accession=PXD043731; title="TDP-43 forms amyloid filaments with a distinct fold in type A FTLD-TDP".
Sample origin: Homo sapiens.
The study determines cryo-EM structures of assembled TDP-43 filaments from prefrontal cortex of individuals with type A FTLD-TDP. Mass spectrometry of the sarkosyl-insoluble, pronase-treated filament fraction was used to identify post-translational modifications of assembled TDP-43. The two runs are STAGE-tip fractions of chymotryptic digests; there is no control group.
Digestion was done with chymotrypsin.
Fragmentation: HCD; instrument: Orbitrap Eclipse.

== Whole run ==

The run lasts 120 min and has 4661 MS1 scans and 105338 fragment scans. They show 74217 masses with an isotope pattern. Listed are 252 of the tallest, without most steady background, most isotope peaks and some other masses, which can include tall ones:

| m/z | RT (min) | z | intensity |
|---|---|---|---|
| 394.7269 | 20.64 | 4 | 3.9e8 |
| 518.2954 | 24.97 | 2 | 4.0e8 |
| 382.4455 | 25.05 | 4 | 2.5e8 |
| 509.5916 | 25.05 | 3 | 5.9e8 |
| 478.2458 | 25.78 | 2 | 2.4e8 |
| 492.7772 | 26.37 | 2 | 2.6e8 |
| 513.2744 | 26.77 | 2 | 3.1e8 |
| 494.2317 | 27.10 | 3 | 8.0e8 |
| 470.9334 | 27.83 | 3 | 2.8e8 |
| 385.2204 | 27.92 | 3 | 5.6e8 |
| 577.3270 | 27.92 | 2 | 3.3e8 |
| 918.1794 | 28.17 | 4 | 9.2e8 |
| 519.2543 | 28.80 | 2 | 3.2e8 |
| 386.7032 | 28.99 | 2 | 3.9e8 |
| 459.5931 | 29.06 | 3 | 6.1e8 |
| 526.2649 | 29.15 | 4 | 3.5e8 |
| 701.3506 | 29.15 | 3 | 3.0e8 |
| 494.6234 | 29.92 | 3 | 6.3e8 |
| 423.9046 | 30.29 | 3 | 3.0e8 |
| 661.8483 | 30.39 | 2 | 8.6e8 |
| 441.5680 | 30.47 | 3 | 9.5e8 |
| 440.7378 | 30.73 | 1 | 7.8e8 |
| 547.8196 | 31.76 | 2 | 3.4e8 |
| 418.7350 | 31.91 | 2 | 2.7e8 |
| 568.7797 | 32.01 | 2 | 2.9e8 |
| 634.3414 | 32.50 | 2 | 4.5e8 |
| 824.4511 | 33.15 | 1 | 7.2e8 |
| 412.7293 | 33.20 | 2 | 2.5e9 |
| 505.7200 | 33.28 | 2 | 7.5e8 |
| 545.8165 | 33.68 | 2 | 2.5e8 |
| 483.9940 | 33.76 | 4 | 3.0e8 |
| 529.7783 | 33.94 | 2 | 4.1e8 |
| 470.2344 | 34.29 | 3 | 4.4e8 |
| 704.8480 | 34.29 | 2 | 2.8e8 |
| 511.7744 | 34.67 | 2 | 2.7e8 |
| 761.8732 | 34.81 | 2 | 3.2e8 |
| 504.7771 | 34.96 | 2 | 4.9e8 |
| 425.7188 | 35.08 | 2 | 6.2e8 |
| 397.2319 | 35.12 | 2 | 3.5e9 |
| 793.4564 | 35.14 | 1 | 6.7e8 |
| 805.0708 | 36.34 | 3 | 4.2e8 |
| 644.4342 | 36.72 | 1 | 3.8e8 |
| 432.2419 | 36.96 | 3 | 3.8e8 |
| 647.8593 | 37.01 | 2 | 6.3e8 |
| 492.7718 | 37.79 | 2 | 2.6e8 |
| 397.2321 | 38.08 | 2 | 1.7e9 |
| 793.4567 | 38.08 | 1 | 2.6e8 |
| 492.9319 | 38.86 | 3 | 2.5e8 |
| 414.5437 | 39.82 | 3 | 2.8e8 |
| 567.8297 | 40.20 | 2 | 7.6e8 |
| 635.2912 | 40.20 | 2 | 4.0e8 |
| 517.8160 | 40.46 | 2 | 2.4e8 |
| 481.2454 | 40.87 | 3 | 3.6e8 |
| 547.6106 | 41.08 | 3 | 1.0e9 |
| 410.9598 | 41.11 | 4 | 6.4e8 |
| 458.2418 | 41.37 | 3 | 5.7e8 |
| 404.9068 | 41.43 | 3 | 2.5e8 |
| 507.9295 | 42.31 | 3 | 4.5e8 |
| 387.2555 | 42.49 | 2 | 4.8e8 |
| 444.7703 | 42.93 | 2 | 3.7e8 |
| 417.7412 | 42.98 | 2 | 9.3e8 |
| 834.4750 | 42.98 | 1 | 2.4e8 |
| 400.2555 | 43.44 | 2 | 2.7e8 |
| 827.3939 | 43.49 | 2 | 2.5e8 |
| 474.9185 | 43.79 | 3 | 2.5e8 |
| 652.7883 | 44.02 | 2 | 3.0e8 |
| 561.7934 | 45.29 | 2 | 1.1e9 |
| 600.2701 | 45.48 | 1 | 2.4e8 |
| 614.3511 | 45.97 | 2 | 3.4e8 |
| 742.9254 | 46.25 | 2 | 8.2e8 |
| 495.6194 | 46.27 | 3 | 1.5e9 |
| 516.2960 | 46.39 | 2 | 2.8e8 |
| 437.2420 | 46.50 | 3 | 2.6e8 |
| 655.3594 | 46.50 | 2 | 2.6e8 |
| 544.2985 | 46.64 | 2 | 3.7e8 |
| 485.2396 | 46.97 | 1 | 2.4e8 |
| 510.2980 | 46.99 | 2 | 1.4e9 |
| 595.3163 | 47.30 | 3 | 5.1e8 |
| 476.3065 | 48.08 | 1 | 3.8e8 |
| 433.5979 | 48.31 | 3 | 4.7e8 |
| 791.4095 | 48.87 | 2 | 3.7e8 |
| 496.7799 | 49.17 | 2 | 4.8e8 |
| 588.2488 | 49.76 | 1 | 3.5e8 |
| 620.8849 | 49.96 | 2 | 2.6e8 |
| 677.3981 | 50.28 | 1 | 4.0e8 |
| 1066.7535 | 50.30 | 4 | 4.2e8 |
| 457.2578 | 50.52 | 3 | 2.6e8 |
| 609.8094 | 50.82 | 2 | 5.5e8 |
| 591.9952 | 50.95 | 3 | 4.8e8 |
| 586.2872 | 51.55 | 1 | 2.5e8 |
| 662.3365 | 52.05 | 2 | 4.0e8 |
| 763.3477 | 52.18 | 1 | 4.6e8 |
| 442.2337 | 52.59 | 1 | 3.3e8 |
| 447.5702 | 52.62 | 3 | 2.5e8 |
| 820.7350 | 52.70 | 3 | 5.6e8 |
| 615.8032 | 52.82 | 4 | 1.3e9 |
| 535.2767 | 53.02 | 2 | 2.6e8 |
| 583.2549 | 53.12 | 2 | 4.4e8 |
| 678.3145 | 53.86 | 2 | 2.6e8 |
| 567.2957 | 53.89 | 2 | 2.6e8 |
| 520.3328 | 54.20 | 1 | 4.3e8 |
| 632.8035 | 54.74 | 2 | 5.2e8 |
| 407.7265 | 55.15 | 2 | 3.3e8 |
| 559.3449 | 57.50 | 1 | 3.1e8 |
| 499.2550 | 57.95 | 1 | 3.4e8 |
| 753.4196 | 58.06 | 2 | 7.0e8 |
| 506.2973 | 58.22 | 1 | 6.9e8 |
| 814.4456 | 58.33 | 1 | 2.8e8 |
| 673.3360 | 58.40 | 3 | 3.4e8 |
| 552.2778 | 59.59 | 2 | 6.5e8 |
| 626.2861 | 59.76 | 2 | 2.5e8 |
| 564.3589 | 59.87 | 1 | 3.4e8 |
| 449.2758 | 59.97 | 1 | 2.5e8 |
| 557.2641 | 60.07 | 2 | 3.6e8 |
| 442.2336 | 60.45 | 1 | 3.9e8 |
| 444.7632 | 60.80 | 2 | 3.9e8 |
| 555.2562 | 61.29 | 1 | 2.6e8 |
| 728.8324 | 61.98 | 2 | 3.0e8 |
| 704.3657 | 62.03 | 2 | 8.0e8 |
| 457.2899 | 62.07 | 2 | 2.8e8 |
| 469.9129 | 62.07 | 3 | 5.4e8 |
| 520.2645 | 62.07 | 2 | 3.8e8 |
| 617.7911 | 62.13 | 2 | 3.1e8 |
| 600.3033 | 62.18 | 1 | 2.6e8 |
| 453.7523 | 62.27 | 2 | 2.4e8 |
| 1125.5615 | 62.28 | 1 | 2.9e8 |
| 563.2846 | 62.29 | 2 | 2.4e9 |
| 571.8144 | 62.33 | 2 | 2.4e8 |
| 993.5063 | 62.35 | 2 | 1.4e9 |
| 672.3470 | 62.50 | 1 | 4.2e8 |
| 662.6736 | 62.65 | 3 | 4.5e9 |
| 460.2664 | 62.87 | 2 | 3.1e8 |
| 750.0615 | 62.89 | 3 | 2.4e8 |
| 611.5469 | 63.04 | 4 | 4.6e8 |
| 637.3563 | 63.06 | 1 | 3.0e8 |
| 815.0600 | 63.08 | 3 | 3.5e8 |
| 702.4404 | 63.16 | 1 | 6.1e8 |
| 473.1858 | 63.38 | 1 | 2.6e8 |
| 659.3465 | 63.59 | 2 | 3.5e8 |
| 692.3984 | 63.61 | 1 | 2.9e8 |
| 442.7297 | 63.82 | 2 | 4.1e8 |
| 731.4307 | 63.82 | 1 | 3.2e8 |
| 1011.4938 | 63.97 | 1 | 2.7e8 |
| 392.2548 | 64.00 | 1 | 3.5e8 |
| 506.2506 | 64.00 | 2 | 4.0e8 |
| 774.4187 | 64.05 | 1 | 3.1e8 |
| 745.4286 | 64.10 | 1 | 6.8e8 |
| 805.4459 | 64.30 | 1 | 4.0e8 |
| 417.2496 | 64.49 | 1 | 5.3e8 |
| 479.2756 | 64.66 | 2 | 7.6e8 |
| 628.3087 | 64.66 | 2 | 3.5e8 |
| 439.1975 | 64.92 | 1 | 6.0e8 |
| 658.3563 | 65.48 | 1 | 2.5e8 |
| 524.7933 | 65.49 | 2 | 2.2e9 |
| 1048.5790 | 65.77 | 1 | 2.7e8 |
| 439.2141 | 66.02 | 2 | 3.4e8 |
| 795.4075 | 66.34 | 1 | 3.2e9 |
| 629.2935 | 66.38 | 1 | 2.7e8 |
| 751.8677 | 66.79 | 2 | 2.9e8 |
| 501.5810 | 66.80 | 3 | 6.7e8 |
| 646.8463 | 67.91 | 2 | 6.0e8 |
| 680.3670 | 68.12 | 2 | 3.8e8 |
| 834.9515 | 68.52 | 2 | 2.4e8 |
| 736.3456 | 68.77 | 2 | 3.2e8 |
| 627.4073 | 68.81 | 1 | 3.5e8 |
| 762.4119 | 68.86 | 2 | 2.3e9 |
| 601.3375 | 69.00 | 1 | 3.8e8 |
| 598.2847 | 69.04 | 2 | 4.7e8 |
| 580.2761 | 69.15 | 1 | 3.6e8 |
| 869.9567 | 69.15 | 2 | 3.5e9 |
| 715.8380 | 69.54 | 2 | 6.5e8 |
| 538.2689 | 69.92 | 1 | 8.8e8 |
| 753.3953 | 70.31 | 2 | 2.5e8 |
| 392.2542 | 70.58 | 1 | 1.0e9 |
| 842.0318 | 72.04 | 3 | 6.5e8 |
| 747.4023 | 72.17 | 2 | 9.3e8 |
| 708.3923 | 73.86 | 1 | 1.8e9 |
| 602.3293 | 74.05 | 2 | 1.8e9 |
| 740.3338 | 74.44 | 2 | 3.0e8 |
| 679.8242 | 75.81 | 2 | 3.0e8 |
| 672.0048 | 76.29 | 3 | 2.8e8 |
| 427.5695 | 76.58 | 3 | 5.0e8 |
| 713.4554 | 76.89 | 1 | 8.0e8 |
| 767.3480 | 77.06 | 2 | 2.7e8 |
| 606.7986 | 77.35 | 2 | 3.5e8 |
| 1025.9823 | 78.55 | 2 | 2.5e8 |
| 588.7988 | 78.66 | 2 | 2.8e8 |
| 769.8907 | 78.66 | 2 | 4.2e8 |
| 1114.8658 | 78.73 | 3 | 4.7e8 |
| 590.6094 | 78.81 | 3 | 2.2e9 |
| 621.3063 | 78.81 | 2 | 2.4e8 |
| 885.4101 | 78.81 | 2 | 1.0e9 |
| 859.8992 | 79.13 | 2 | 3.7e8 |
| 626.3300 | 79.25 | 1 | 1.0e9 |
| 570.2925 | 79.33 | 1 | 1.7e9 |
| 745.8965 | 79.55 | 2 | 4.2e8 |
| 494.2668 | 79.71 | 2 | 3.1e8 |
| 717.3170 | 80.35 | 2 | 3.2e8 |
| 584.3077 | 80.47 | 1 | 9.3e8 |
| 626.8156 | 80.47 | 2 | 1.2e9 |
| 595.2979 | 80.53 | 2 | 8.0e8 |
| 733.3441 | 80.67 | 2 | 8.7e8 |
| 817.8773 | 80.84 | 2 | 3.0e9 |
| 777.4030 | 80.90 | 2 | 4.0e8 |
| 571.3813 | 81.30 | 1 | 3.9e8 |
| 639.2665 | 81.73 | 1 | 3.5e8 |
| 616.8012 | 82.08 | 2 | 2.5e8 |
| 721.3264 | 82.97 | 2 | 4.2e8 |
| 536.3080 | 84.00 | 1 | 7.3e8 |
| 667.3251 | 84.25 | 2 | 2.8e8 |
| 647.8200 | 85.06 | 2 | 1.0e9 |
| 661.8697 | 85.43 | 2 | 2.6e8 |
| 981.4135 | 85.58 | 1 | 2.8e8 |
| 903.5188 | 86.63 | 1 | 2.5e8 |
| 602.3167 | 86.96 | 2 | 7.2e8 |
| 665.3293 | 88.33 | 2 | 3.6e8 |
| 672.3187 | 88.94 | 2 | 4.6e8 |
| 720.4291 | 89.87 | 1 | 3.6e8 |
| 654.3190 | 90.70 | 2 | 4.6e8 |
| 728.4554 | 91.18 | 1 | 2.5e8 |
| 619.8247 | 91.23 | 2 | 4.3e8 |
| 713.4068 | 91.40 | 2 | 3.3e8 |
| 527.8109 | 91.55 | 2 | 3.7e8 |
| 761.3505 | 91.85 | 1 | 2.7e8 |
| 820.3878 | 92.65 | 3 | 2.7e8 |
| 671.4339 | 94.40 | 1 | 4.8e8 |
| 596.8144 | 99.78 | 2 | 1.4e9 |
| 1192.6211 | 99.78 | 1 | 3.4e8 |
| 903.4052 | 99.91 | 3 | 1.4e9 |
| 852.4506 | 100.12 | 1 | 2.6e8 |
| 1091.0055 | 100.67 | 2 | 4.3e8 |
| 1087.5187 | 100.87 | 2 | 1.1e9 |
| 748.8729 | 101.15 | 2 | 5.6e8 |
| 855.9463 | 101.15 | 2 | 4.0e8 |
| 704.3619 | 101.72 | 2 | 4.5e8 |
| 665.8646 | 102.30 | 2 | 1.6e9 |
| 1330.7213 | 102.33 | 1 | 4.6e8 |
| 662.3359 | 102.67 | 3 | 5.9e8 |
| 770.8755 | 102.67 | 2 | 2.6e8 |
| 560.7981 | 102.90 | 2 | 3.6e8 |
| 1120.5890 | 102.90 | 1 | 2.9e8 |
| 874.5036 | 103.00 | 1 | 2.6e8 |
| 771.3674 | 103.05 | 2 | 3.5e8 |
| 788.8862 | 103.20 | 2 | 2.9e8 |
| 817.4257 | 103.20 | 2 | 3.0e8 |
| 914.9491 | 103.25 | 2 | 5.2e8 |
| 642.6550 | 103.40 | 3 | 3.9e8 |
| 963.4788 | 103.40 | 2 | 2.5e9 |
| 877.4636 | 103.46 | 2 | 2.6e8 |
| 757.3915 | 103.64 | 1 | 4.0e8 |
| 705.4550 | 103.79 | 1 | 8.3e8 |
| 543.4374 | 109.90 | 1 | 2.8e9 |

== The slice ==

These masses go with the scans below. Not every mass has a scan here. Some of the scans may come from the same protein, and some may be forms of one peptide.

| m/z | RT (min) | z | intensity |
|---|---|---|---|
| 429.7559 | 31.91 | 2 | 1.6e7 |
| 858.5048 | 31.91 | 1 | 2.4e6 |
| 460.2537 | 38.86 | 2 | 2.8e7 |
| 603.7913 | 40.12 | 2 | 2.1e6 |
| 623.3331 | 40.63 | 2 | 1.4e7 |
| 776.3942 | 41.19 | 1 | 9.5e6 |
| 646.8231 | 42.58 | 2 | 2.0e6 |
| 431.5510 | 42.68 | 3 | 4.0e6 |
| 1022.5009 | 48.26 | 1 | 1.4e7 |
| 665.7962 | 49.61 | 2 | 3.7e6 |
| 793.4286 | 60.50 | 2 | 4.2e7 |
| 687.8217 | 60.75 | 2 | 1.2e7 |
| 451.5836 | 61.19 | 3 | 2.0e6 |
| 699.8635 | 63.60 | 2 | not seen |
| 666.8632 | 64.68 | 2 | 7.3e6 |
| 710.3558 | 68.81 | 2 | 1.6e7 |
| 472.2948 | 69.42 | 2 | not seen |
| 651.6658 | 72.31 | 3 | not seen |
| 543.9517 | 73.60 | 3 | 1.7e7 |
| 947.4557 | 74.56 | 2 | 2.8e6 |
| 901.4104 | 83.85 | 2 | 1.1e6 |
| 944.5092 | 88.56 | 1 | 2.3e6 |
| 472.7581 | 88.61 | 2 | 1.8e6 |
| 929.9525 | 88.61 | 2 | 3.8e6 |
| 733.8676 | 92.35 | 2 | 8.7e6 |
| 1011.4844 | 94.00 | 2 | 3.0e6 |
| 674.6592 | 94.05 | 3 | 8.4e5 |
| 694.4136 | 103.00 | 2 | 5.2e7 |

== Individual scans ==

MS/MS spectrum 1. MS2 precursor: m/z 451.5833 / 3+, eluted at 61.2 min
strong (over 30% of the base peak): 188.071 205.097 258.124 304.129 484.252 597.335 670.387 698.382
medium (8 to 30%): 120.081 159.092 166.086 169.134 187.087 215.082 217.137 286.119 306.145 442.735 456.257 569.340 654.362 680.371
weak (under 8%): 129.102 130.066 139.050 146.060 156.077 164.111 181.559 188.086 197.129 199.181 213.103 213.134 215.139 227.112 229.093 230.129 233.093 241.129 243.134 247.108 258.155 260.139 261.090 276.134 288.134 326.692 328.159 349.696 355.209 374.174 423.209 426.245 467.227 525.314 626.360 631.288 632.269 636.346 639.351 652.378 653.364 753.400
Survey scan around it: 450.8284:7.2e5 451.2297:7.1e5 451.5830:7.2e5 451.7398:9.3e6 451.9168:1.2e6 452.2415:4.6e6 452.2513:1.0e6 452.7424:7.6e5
Likeliest peptide: IMELINNVAKAH (confidence 90%)
Interpreted peaks:
- y1, 156.077
- a2, 217.137
- y2, 227.112
- y3, 355.209
- b3, 374.174
- y4, 426.245
- y5, 525.314
- y6, 639.351
- y7, 753.400

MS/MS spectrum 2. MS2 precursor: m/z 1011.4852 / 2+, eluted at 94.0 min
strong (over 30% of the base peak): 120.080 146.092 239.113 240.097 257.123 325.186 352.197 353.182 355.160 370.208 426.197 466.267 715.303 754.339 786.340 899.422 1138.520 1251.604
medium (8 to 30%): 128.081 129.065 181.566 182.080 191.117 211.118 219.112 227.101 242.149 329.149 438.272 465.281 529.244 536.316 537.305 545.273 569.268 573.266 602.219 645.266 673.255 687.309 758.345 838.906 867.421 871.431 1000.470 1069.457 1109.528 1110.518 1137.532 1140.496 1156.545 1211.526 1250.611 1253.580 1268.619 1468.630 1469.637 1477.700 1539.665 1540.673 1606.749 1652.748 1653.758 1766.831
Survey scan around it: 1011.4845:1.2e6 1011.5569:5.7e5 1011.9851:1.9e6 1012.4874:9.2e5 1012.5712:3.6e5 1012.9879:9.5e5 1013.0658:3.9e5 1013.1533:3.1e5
Likeliest peptide: QQILAGEYDHLPEQAFY (confidence 99%)
Interpreted peaks:
- imm. F, 120.080
- AG internal, 129.065
- y1, 182.080
- AF-CO internal, 191.117
- AF internal, 219.112
- PE internal, 227.101
- b2-H2O, 239.113
- b2-NH3, 240.097
- QI internal, 242.149
- b2, 257.123
- y2, 329.149
- b3-H2O, 352.197
- b3-NH3, 353.182
- PEQ internal, 355.160
- b3, 370.208
- PEQA internal, 426.197
- b4-H2O, 465.281
- b4-NH3, 466.267
- b5-H2O, 536.316
- b5-NH3, 537.305
- b10-H2O++, 569.268
- PEQAF internal, 573.266
- y6, 754.339
- y7, 867.421
- b9-H2O, 1000.470
- b10-H2O, 1137.532
- b10-NH3, 1138.520
- b11-H2O, 1250.611
- b11-NH3, 1251.604
- b11, 1268.619
- y12, 1468.630
- y12 isotope, 1469.637
- b13-NH3, 1477.700
- y13, 1539.665
- y13 isotope, 1540.673
- y14, 1652.748
- y14 isotope, 1653.758

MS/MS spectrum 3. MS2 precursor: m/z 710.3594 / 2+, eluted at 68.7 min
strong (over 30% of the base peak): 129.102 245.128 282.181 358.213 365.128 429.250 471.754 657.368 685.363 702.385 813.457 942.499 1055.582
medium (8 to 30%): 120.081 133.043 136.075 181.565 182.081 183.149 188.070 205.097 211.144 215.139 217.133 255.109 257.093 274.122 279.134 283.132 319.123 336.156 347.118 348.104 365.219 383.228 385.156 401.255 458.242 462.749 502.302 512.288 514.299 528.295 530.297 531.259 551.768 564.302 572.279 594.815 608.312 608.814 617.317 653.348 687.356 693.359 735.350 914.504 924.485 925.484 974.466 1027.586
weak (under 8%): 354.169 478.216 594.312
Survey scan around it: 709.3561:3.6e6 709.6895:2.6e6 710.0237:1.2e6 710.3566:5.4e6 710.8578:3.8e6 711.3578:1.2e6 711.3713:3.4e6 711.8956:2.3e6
Likeliest peptide: DRSVNIKEIC[Carbamidomethyl]W (confidence 99%)
Interpreted peaks:
- imm. C(cam), 133.043
- y1, 205.097
- b2-NH3, 255.109
- y2-H2O, 347.118
- y2, 365.128
- b8-H2O++, 462.749
- b8++, 471.754
- y3, 478.216
- b9++, 528.295
- KEIC[Carbamidomethyl] internal, 531.259
- b5, 572.279
- b10++, 608.312
- b10++ isotope, 608.814
- a6, 657.368
- b6, 685.363
- y5, 735.350
- b7, 813.457
- a8, 914.504
- b8-H2O, 924.485
- b8-H2O isotope, 925.484
- b8, 942.499
- a9, 1027.586
- b9, 1055.582

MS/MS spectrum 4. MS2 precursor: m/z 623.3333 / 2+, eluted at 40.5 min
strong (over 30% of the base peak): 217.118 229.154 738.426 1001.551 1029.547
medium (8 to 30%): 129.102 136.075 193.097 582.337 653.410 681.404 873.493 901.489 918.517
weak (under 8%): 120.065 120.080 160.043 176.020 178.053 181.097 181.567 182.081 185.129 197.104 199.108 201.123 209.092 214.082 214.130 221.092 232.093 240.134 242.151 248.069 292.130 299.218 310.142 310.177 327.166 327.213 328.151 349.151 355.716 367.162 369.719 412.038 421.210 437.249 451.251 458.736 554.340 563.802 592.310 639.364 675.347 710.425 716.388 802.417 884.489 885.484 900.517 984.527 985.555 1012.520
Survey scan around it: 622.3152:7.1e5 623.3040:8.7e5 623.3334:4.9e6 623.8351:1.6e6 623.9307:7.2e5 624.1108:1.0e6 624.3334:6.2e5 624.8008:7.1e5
Likeliest peptide: GRIPSAVGYQPT (confidence 99%)
Interpreted peaks:
- y1, 120.065
- imm. Y, 136.075
- GY-CO internal, 193.097
- b2-NH3, 197.104
- y2-H2O, 199.108
- b2, 214.130
- y2, 217.118
- GY internal, 221.092
- YQ internal, 292.130
- a3, 299.218
- y3-H2O, 327.166
- b3, 327.213
- y3-NH3, 328.151
- GYQ internal, 349.151
- b8++, 369.719
- b9++, 451.251
- a6, 554.340
- b11++, 563.802
- b6, 582.337
- a7, 653.410
- b7, 681.404
- b8, 738.426
- a9, 873.493
- b9, 901.489
- a10, 1001.551
- b10-NH3, 1012.520
- b10, 1029.547

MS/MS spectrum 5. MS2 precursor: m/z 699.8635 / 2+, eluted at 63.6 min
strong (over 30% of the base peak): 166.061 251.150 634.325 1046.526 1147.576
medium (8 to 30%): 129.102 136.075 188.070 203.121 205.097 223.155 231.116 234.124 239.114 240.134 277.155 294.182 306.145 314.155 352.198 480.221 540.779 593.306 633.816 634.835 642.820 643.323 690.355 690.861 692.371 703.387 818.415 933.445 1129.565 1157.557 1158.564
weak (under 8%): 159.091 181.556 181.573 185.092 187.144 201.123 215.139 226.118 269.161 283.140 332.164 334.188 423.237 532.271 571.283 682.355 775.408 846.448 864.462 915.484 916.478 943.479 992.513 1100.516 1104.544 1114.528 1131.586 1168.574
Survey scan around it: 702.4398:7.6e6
Likeliest peptide: IHTLDDRTQLW as its M+1 isotope (confidence 99%)
Interpreted peaks:
- imm. W, 159.091
- TL-CO internal, 187.144
- y1, 205.097
- TL internal, 215.139
- a2, 223.155
- HT internal, 239.114
- b2, 251.150
- b3-H2O, 334.188
- b3, 352.198
- b9++, 540.779
- y10-H2O++, 633.816
- y10++, 642.820
- y10++ isotope, 643.323
- prec-H2O++, 690.355
- prec-H2O++ isotope, 690.861
- y5, 703.387
- y6, 818.415
- y7, 933.445
- y8, 1046.526
- y9-H2O, 1129.565
- y9, 1147.576

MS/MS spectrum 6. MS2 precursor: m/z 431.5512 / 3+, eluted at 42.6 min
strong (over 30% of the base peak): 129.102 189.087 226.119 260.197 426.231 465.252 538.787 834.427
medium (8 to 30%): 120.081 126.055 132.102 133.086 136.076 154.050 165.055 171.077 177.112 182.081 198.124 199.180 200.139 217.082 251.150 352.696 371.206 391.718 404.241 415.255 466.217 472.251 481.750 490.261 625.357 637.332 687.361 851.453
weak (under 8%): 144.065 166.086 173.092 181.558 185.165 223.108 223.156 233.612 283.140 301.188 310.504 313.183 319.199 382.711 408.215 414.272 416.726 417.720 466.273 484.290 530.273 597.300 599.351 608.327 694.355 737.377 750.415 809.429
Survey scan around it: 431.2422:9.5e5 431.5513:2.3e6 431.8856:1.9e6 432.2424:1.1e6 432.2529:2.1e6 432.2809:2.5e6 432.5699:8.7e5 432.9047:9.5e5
Likeliest peptide: SEPQPERRFF (confidence 99%)
Interpreted peaks:
- imm. F, 120.081
- y1, 166.086
- a2, 189.087
- b2, 217.082
- y4++, 313.183
- y6-NH3++, 417.720
- y6++, 426.231
- y7++, 490.261
- y8-NH3++, 530.273
- y8++, 538.787
- y4-NH3, 608.327
- y4, 625.357
- y5-NH3, 737.377
- y6-NH3, 834.427
- y6, 851.453

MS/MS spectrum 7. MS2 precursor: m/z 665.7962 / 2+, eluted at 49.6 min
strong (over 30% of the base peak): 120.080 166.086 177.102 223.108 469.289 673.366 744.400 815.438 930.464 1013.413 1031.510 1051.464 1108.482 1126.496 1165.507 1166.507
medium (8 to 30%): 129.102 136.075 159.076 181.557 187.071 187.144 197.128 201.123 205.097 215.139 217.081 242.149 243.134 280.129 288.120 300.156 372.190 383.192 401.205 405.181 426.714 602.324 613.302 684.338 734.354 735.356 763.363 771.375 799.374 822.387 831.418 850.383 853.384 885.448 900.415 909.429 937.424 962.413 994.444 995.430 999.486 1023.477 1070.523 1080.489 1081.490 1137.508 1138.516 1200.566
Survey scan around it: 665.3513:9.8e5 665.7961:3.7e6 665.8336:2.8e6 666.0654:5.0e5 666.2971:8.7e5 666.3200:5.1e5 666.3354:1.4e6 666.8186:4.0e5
Likeliest peptide: GFIC[Carbamidomethyl]RESSGGGGF (confidence 99%)
Interpreted peaks:
- imm. F, 120.080
- y1, 166.086
- a2, 177.102
- b2, 205.097
- y2, 223.108
- y3, 280.129
- b6, 763.363
- b7, 850.383
- y9, 853.384
- a8, 909.429
- b8, 937.424
- b9, 994.444
- y10, 1013.413
- b10, 1051.464
- a11, 1080.489
- a11 isotope, 1081.490
- b11, 1108.482
- y11, 1126.496
- a12, 1137.508
- a12 isotope, 1138.516
- b12, 1165.507
- b12 isotope, 1166.507
Likely also present: ADLTDAAARNAEL [z=2] - b2 187.071, b3 300.156, b4 401.205, y5 602.324, y6 673.366, y7 744.400, y8 815.438, b9 885.448, y9 930.464, b10 999.486, y10 1031.510, b11 1070.523

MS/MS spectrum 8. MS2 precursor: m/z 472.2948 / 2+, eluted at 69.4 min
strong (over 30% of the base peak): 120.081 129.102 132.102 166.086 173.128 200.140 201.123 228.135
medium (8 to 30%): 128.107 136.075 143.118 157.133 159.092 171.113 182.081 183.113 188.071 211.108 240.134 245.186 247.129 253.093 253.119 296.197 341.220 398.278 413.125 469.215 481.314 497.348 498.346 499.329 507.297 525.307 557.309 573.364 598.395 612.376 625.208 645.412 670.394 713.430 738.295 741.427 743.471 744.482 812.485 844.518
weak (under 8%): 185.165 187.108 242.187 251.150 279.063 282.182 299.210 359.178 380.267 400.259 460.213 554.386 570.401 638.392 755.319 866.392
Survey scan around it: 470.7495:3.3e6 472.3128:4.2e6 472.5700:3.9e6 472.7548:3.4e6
Likeliest peptide: VTGIKVVDL (confidence 99%)
Interpreted peaks:
- y1, 132.102
- a2, 173.128
- b2-H2O, 183.113
- b2, 201.123
- b3-H2O, 240.134
- y2, 247.129
- GIK internal, 299.210
- GIKV internal, 398.278
- TGIK internal, 400.259
- b5-H2O, 481.314
- b5, 499.329
- a6, 570.401
- y5, 573.364
- b6, 598.395
- y7, 743.471
- b8, 812.485
- y8, 844.518

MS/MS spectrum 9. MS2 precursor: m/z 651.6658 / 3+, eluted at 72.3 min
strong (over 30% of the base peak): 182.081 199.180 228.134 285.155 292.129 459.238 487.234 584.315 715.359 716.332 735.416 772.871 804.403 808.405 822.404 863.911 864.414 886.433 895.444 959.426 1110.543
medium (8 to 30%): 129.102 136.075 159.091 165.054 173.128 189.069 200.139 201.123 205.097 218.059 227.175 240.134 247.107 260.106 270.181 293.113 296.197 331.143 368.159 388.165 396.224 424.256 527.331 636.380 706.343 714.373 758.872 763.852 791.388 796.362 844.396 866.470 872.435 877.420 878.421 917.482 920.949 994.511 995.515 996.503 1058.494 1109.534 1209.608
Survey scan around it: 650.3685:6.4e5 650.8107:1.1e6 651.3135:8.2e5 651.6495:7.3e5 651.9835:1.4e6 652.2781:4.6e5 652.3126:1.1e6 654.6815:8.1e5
Likeliest peptide: LLSLDDSVDETEAVKRY (confidence 99%)
Interpreted peaks:
- imm. Y, 136.075
- y1, 182.081
- a2, 199.180
- b2, 227.175
- b3-H2O, 296.197
- y5, 636.380
- y12++, 706.343
- y13++, 763.852
- b15++, 808.405
- y15++, 863.911
- y15++ isotope, 864.414
- y7, 866.470
- y8, 995.515
- y9, 1110.543
- y10, 1209.608

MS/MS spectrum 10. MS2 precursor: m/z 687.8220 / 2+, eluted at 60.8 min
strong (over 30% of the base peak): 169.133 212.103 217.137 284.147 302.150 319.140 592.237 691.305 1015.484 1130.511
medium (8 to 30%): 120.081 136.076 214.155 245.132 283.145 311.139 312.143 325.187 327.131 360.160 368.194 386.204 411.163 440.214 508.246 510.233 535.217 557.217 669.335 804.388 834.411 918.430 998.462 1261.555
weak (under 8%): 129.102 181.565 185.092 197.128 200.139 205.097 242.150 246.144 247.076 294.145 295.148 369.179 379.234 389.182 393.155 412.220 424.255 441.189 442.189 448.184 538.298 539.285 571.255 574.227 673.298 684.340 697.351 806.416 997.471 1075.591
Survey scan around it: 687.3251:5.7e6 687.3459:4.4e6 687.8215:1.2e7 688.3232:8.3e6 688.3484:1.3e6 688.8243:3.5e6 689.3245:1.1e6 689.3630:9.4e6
Likeliest peptide: IMDPNIVGSEHY (confidence 99%)
Interpreted peaks:
- imm. Y, 136.076
- PN internal, 212.103
- a2, 217.137
- b2, 245.132
- MD internal, 247.076
- y2, 319.140
- PNI internal, 325.187
- DPN internal, 327.131
- b3, 360.160
- GSEH internal, 411.163
- PNIV internal, 424.255
- DPNI internal, 440.214
- y3, 448.184
- y9++, 508.246
- y4, 535.217
- b5, 571.255
- y5-H2O, 574.227
- y5, 592.237
- y6-H2O, 673.298
- b6, 684.340
- y6, 691.305
- y7, 804.388
- y8, 918.430
- y9-H2O, 997.471
- y9-NH3, 998.462
- y9, 1015.484
- y10, 1130.511
- y11, 1261.555

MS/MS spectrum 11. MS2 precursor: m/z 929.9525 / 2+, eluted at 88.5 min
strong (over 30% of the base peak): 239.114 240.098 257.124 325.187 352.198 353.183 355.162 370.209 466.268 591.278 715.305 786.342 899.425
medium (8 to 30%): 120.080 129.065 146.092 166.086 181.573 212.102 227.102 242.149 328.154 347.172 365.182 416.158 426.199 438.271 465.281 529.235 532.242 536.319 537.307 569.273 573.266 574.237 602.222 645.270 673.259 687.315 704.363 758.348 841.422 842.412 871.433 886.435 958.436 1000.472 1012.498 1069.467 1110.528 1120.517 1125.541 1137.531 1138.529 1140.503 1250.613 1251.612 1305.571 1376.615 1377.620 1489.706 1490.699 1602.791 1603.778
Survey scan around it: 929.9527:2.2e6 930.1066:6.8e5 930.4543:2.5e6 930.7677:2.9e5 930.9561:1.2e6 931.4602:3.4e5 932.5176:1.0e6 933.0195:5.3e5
Compared with scan 2, this peptide measures about 163.07 Da lighter. Recurring here: scan 2's b2 and b3. Moved by the same mass: scan 2's y2 to 166.086 (y1 here), y6 to 591.278 (y5 here), y7 to 704.363 (y6 here), y12 to 1305.571 (y11 here), y13 to 1376.615 (y12 here).
Likeliest peptide: QQILAGEYDHLPEQAF (confidence 99%)
Interpreted peaks:
- imm. F, 120.080
- AG internal, 129.065
- y1, 166.086
- PE internal, 227.102
- b2-H2O, 239.114
- b2-NH3, 240.098
- QI internal, 242.149
- b2, 257.124
- y3-H2O, 347.172
- b3-H2O, 352.198
- b3-NH3, 353.183
- PEQ internal, 355.162
- y3, 365.182
- b3, 370.209
- YDH internal, 416.158
- PEQA internal, 426.199
- b4-H2O, 465.281
- b4-NH3, 466.268
- b5-H2O, 536.319
- b5-NH3, 537.307
- b10-H2O++, 569.273
- y5-H2O, 573.266
- y5, 591.278
- y6, 704.363
- y7, 841.422
- b8-NH3, 886.435
- b9-H2O, 1000.472
- b10-H2O, 1137.531
- b10-NH3, 1138.529
- b11-H2O, 1250.613
- b11-NH3, 1251.612
- y11, 1305.571
- y12, 1376.615
- y12 isotope, 1377.620
- y13, 1489.706
- y13 isotope, 1490.699
- y14, 1602.791

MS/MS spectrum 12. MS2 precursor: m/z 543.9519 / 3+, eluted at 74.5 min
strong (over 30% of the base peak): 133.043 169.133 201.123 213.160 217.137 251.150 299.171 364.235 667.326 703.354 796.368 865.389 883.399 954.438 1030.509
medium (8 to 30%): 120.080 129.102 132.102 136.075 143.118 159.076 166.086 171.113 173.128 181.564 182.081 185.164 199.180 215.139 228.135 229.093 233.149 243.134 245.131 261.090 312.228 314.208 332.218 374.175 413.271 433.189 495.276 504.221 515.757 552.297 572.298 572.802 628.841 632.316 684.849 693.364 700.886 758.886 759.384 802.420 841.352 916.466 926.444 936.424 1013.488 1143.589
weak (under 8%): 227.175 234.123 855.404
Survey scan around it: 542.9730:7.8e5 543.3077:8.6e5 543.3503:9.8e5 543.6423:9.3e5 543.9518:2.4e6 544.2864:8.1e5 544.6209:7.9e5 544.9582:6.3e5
Compared with scan 1, the neutral mass is about 277.11 Da heavier. Shared peaks include scan 1's b3. Moved by the same mass: that scan's y1 to 433.189 (y4 here), y2 to 504.221 (y5 here), y3 to 632.316 (y6 here), y4 to 703.354 (y7 here), y5 to 802.420 (y8 here).
Likeliest peptide: IMELINNVAKAHGGY (confidence 99%)
Interpreted peaks:
- imm. Y, 136.075
- y1, 182.081
- a2, 217.137
- b2, 245.131
- b3, 374.175
- y4, 433.189
- y5, 504.221
- y10++, 515.757
- y11++, 572.298
- y11++ isotope, 572.802
- y12++, 628.841
- y6, 632.316
- y13-NH3++, 684.849
- y13++, 693.364
- y7, 703.354
- y14++, 758.886
- y14++ isotope, 759.384
- y8, 802.420
- y9, 916.466
- y10-NH3, 1013.488
- y10, 1030.509
- y11, 1143.589

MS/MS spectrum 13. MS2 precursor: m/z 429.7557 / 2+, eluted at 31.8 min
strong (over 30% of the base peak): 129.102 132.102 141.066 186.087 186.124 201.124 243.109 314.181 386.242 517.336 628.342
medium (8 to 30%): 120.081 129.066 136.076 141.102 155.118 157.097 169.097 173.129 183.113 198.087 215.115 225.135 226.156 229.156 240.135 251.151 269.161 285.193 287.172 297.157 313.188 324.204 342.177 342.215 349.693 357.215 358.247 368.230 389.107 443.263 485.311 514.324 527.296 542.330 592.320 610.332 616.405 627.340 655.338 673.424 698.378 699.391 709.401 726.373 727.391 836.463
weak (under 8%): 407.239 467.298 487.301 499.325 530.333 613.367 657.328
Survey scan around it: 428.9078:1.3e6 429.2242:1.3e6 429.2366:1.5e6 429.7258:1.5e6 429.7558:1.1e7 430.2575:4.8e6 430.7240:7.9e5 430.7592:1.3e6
Likeliest peptide: GGAGVGKTVL (confidence 99%)
Interpreted peaks:
- y1, 132.102
- b3, 186.087
- a4, 215.115
- b4, 243.109
- GKT-H2O internal, 269.161
- VGK internal, 285.193
- GKT internal, 287.172
- a5, 314.181
- b5, 342.177
- GVGK internal, 342.215
- VGKT internal, 386.242
- y5-H2O, 499.325
- y5, 517.336
- b7, 527.296
- b8-H2O, 610.332
- y6, 616.405
- b8, 628.342
- y7, 673.424
- b9-H2O, 709.401

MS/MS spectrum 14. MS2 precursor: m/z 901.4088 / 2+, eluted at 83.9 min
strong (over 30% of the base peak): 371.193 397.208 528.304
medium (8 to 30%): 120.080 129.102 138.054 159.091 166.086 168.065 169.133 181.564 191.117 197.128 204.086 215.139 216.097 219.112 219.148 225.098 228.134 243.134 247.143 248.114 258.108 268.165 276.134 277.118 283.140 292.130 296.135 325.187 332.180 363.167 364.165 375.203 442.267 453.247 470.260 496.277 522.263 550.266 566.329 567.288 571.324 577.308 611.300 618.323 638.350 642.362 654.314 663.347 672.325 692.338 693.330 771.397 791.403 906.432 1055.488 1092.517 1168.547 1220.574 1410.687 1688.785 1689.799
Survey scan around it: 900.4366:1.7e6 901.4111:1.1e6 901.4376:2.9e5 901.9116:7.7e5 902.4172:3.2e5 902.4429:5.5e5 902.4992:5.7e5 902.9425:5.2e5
Likeliest peptide: HSAPALDVDWQSNNTF (confidence 99%)
Interpreted peaks:
- imm. F, 120.080
- imm. W, 159.091
- y1, 166.086
- b2, 225.098
- b3, 296.135
- y3-H2O, 363.167
- PALD internal, 397.208
- PALDV internal, 496.277
- b6, 577.308
- PALDVD internal, 611.300
- b12++, 654.314
- b7, 692.338
- b8, 791.403
- b9, 906.432
- b10, 1092.517
- b11, 1220.574

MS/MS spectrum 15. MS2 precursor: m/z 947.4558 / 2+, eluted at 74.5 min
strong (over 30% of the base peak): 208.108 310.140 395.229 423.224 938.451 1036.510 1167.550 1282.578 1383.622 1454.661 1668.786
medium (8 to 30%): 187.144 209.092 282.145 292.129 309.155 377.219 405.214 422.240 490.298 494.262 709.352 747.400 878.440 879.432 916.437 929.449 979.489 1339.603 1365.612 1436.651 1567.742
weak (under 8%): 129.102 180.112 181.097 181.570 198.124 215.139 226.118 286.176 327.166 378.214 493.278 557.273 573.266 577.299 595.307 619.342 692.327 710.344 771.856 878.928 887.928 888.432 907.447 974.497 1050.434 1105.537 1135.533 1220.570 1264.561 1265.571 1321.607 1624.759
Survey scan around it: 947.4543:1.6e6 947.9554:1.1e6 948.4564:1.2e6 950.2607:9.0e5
Likeliest peptide: QPTLATDMGTMQERITT (confidence 98%)
Interpreted peaks:
- TL-CO internal, 187.144
- a2, 198.124
- b2-H2O, 208.108
- b2-NH3, 209.092
- TL internal, 215.139
- b2, 226.118
- TLA internal, 286.176
- b3-H2O, 309.155
- b3-NH3, 310.140
- b3, 327.166
- b4-H2O, 422.240
- b4-NH3, 423.224
- y4, 490.298
- b5-H2O, 493.278
- b5-NH3, 494.262
- b6-NH3, 595.307
- y5, 619.342
- b7-H2O, 709.352
- y6, 747.400
- b14-H2O++, 771.856
- y7, 878.440
- b16-H2O++, 878.928
- b16-H2O++ isotope, 879.432
- b16++, 887.928
- b16++ isotope, 888.432
- prec-H2O++, 938.451
- y8, 979.489
- y9, 1036.510
- y10, 1167.550
- y11-H2O, 1264.561
- y11-H2O isotope, 1265.571
- y11, 1282.578
- y12-H2O, 1365.612
- y12, 1383.622
- y13-H2O, 1436.651
- y13, 1454.661
- y14, 1567.742
- y15, 1668.786

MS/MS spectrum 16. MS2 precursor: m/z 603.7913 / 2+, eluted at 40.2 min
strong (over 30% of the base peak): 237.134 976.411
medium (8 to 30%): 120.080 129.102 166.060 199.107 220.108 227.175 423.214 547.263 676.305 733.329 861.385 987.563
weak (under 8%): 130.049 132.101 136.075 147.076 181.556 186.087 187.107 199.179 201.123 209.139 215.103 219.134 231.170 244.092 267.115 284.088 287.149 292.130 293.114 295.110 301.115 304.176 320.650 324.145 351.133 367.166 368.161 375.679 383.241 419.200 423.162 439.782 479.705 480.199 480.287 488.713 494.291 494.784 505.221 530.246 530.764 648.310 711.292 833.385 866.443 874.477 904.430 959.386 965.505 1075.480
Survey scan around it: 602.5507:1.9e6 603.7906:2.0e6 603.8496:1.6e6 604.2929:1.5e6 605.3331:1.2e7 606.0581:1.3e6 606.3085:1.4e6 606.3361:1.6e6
Likeliest peptide: FRDQEGQDVL (confidence 99%)
Interpreted peaks:
- imm. F, 120.080
- y1, 132.101
- GQ internal, 186.087
- DV-CO internal, 187.107
- DV internal, 215.103
- y2, 231.170
- DQ internal, 244.092
- b2-NH3, 287.149
- GQD internal, 301.115
- b2, 304.176
- b6++, 367.166
- b3, 419.200
- b8-H2O++, 479.705
- b8-NH3++, 480.199
- b8++, 488.713
- b4, 547.263
- a5, 648.310
- b5, 676.305
- b6, 733.329
- a7, 833.385
- b7, 861.385
- b8-NH3, 959.386
- b8, 976.411
- b9, 1075.480

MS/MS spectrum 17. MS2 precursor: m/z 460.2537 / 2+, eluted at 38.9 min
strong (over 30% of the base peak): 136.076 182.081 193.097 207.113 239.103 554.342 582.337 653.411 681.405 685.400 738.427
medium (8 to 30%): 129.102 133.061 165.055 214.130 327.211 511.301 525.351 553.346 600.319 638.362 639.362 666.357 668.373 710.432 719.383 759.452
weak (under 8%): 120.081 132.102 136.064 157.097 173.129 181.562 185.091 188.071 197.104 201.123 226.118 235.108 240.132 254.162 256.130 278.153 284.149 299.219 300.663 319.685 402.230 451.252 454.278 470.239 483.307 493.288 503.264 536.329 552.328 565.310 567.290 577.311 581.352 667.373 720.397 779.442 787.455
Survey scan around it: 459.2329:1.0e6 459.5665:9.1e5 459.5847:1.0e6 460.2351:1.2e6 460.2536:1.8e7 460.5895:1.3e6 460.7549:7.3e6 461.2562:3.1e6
Compared with scan 4, this peptide measures about 326.16 Da lighter. Shared peaks include that scan's b2, b3, b6, b7 and b8.
Likeliest peptide: GRIPSAVGY (confidence 99%)
Interpreted peaks:
- VG-CO internal, 129.102
- imm. Y, 136.076
- VG internal, 157.097
- y1, 182.081
- PS internal, 185.091
- b2-NH3, 197.104
- b2, 214.130
- y2, 239.103
- PSA internal, 256.130
- a3, 299.219
- b3, 327.211
- prec-H2O++, 451.252
- RIPS internal, 454.278
- a5, 483.307
- b5-H2O, 493.288
- b5, 511.301
- a6, 554.342
- b6-NH3, 565.310
- b6, 582.337
- a7, 653.411
- b7, 681.405
- a8, 710.432
- b8, 738.427

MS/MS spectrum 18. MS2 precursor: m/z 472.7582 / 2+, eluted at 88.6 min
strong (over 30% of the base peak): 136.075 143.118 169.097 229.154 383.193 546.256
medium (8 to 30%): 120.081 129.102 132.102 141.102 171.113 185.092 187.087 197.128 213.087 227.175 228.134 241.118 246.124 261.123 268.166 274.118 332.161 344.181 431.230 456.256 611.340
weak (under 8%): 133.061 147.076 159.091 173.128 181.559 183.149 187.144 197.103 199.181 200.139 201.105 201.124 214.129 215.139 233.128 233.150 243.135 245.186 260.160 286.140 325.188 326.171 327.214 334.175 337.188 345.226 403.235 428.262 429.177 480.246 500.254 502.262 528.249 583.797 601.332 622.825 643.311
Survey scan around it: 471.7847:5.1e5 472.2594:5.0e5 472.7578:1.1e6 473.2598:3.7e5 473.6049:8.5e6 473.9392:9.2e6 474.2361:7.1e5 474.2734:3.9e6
Likeliest peptide: GIYPAVDPL (confidence 99%)
Interpreted peaks:
- y1, 132.102
- imm. Y, 136.075
- a2, 143.118
- b2, 171.113
- y2, 229.154
- PAV internal, 268.166
- AVD internal, 286.140
- y3-H2O, 326.171
- YPA internal, 332.161
- b3, 334.175
- y3, 344.181
- PAVD internal, 383.193
- a4, 403.235
- b4, 431.230
- PAVDP internal, 480.246
- b5, 502.262
- b6, 601.332
- y6, 611.340

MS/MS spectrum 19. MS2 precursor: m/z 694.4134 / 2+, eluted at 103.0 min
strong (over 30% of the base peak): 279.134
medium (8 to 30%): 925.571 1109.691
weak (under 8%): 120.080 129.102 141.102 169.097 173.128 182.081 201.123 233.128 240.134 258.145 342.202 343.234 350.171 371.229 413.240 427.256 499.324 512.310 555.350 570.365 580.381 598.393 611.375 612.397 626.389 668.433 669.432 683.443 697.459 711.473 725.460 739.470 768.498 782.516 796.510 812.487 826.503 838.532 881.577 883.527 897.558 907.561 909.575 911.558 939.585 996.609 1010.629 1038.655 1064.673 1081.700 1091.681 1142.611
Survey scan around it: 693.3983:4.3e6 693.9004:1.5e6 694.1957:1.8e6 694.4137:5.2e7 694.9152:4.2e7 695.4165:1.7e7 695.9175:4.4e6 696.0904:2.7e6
Against scan 8, the neutral mass is about 444.24 Da heavier. The peaks in common include that scan's b2, b5, b6 and b8.
Likeliest peptide: VTGIKVVDLLAPY (confidence 99%)
Interpreted peaks:
- AP-CO internal, 141.102
- AP internal, 169.097
- a2, 173.128
- y1, 182.081
- b2, 201.123
- b3-H2O, 240.134
- b3, 258.145
- y2, 279.134
- DLL internal, 342.202
- a4, 343.234
- y3, 350.171
- b4, 371.229
- DLLA internal, 413.240
- VVDL internal, 427.256
- b5, 499.324
- b11++, 555.350
- b6-H2O, 580.381
- b6, 598.393
- b7, 697.459
- b8, 812.487
- b9-H2O, 907.561
- b9, 925.571
- b10, 1038.655
- a11, 1081.700
- b11-H2O, 1091.681
- b11, 1109.691

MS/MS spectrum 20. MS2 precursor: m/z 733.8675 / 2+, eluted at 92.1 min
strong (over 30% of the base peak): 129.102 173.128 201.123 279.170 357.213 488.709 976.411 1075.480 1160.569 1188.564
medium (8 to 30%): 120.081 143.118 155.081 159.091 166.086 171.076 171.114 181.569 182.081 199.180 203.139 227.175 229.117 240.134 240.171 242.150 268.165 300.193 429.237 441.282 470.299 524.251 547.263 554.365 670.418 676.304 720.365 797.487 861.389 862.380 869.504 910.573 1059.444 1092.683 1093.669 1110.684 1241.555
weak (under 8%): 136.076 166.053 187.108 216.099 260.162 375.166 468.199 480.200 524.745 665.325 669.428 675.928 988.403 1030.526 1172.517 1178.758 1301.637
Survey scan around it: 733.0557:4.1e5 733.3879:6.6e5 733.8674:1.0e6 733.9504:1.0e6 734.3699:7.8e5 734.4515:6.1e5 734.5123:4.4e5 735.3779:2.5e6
Against scan 16, this peptide measures about 260.15 Da heavier. Recurring here: that scan's b4, b5, b7, b8, b8++ and b9.
Likeliest peptide: FRDQEGQDVLLF (confidence 99%)
Interpreted peaks:
- imm. F, 120.081
- y1, 166.086
- y2, 279.170
- b8-NH3++, 480.200
- b8++, 488.709
- b4, 547.263
- b5, 676.304
- b7, 861.389
- b8, 976.411
- y9-H2O, 1030.526
- b9, 1075.480
- a10, 1160.569
- b10, 1188.564
- b11, 1301.637

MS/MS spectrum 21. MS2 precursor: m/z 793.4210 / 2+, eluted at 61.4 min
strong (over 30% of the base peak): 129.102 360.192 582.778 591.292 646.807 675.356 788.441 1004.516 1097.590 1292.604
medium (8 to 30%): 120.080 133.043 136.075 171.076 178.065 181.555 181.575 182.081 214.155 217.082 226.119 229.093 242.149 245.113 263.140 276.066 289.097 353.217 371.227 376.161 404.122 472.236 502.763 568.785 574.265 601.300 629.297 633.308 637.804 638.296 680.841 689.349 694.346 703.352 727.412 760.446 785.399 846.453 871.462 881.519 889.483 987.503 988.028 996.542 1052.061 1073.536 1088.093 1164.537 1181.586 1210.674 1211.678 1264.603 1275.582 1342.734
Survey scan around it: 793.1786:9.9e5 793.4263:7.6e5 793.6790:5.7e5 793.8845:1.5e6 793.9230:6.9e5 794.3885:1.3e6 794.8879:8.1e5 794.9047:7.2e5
Likeliest peptide: NNFLTDAKRPALPE (confidence 85%)
Interpreted peaks:
- imm. F, 120.080
- b2, 229.093
- y2, 245.113
- b3, 376.161
- y8, 881.519
- y9, 996.542
- y10, 1097.590
- y11, 1210.674
- y11 isotope, 1211.678

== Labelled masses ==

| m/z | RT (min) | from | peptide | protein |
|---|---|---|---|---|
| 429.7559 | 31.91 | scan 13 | GGAGVGKTVL | ATP5F1B |
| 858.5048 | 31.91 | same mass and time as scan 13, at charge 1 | GGAGVGKTVL | ATP5F1B |
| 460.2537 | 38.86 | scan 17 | GRIPSAVGY | ATP5F1B |
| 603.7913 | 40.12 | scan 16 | FRDQEGQDVL | ATP5F1B |
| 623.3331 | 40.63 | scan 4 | GRIPSAVGYQPT | ATP5F1B |
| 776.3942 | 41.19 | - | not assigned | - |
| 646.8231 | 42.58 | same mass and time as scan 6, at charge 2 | SEPQPERRFF | SRRT |
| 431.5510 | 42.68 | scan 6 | SEPQPERRFF | SRRT |
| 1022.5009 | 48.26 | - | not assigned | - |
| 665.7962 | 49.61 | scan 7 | GFIC[Carbamidomethyl]RESSGGGGF | TBC1D1 |
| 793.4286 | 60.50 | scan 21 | NNFLTDAKRPALPE | SRRT |
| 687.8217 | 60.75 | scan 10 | IMDPNIVGSEHY | ATP5F1B |
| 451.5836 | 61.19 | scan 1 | IMELINNVAKAH | ATP5F1B |
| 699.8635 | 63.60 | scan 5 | IHTLDDRTQLW as its M+1 isotope | SRRT |
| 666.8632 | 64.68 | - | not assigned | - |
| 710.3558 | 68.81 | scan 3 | DRSVNIKEIC[Carbamidomethyl]W | SRRT |
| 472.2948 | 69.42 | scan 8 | VTGIKVVDL | ATP5F1B |
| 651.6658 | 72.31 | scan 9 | LLSLDDSVDETEAVKRY | SRRT |
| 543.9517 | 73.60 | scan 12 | IMELINNVAKAHGGY | ATP5F1B |
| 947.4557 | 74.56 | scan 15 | QPTLATDMGTMQERITT | ATP5F1B |
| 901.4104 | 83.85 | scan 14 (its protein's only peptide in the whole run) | HSAPALDVDWQSNNTF | TBL1XR1 (rests on one peptide) |
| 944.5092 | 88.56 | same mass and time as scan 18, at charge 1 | GIYPAVDPL | ATP5F1B |
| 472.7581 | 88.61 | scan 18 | GIYPAVDPL | ATP5F1B |
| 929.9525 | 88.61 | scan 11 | QQILAGEYDHLPEQAF | ATP5F1B |
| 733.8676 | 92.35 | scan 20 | FRDQEGQDVLLF | ATP5F1B |
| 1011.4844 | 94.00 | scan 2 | QQILAGEYDHLPEQAFY | ATP5F1B |
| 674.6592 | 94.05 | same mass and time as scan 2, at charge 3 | QQILAGEYDHLPEQAFY | ATP5F1B |
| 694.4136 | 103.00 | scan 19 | VTGIKVVDLLAPY | ATP5F1B |

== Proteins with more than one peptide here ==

- Scans 1, 2, 4, 8, 10, 11, 12, 13, 15, 16, 17, 18, 19 and 20: 14 peptides of ATP synthase F(1) complex subunit beta, mitochondrial (ATP5F1B, P06576). These scans cover residues 184-196, 206-230, 293-304, 323-348, 393-401, 407-418 and 492-508 of its 529 residues.
- Scans 3, 5, 6, 9 and 21: 5 peptides of Serrate RNA effector molecule homolog (SRRT, Q9BXP5). These scans cover residues 156-172, 453-462, 470-480, 528-538 and 751-764 of its 876 residues.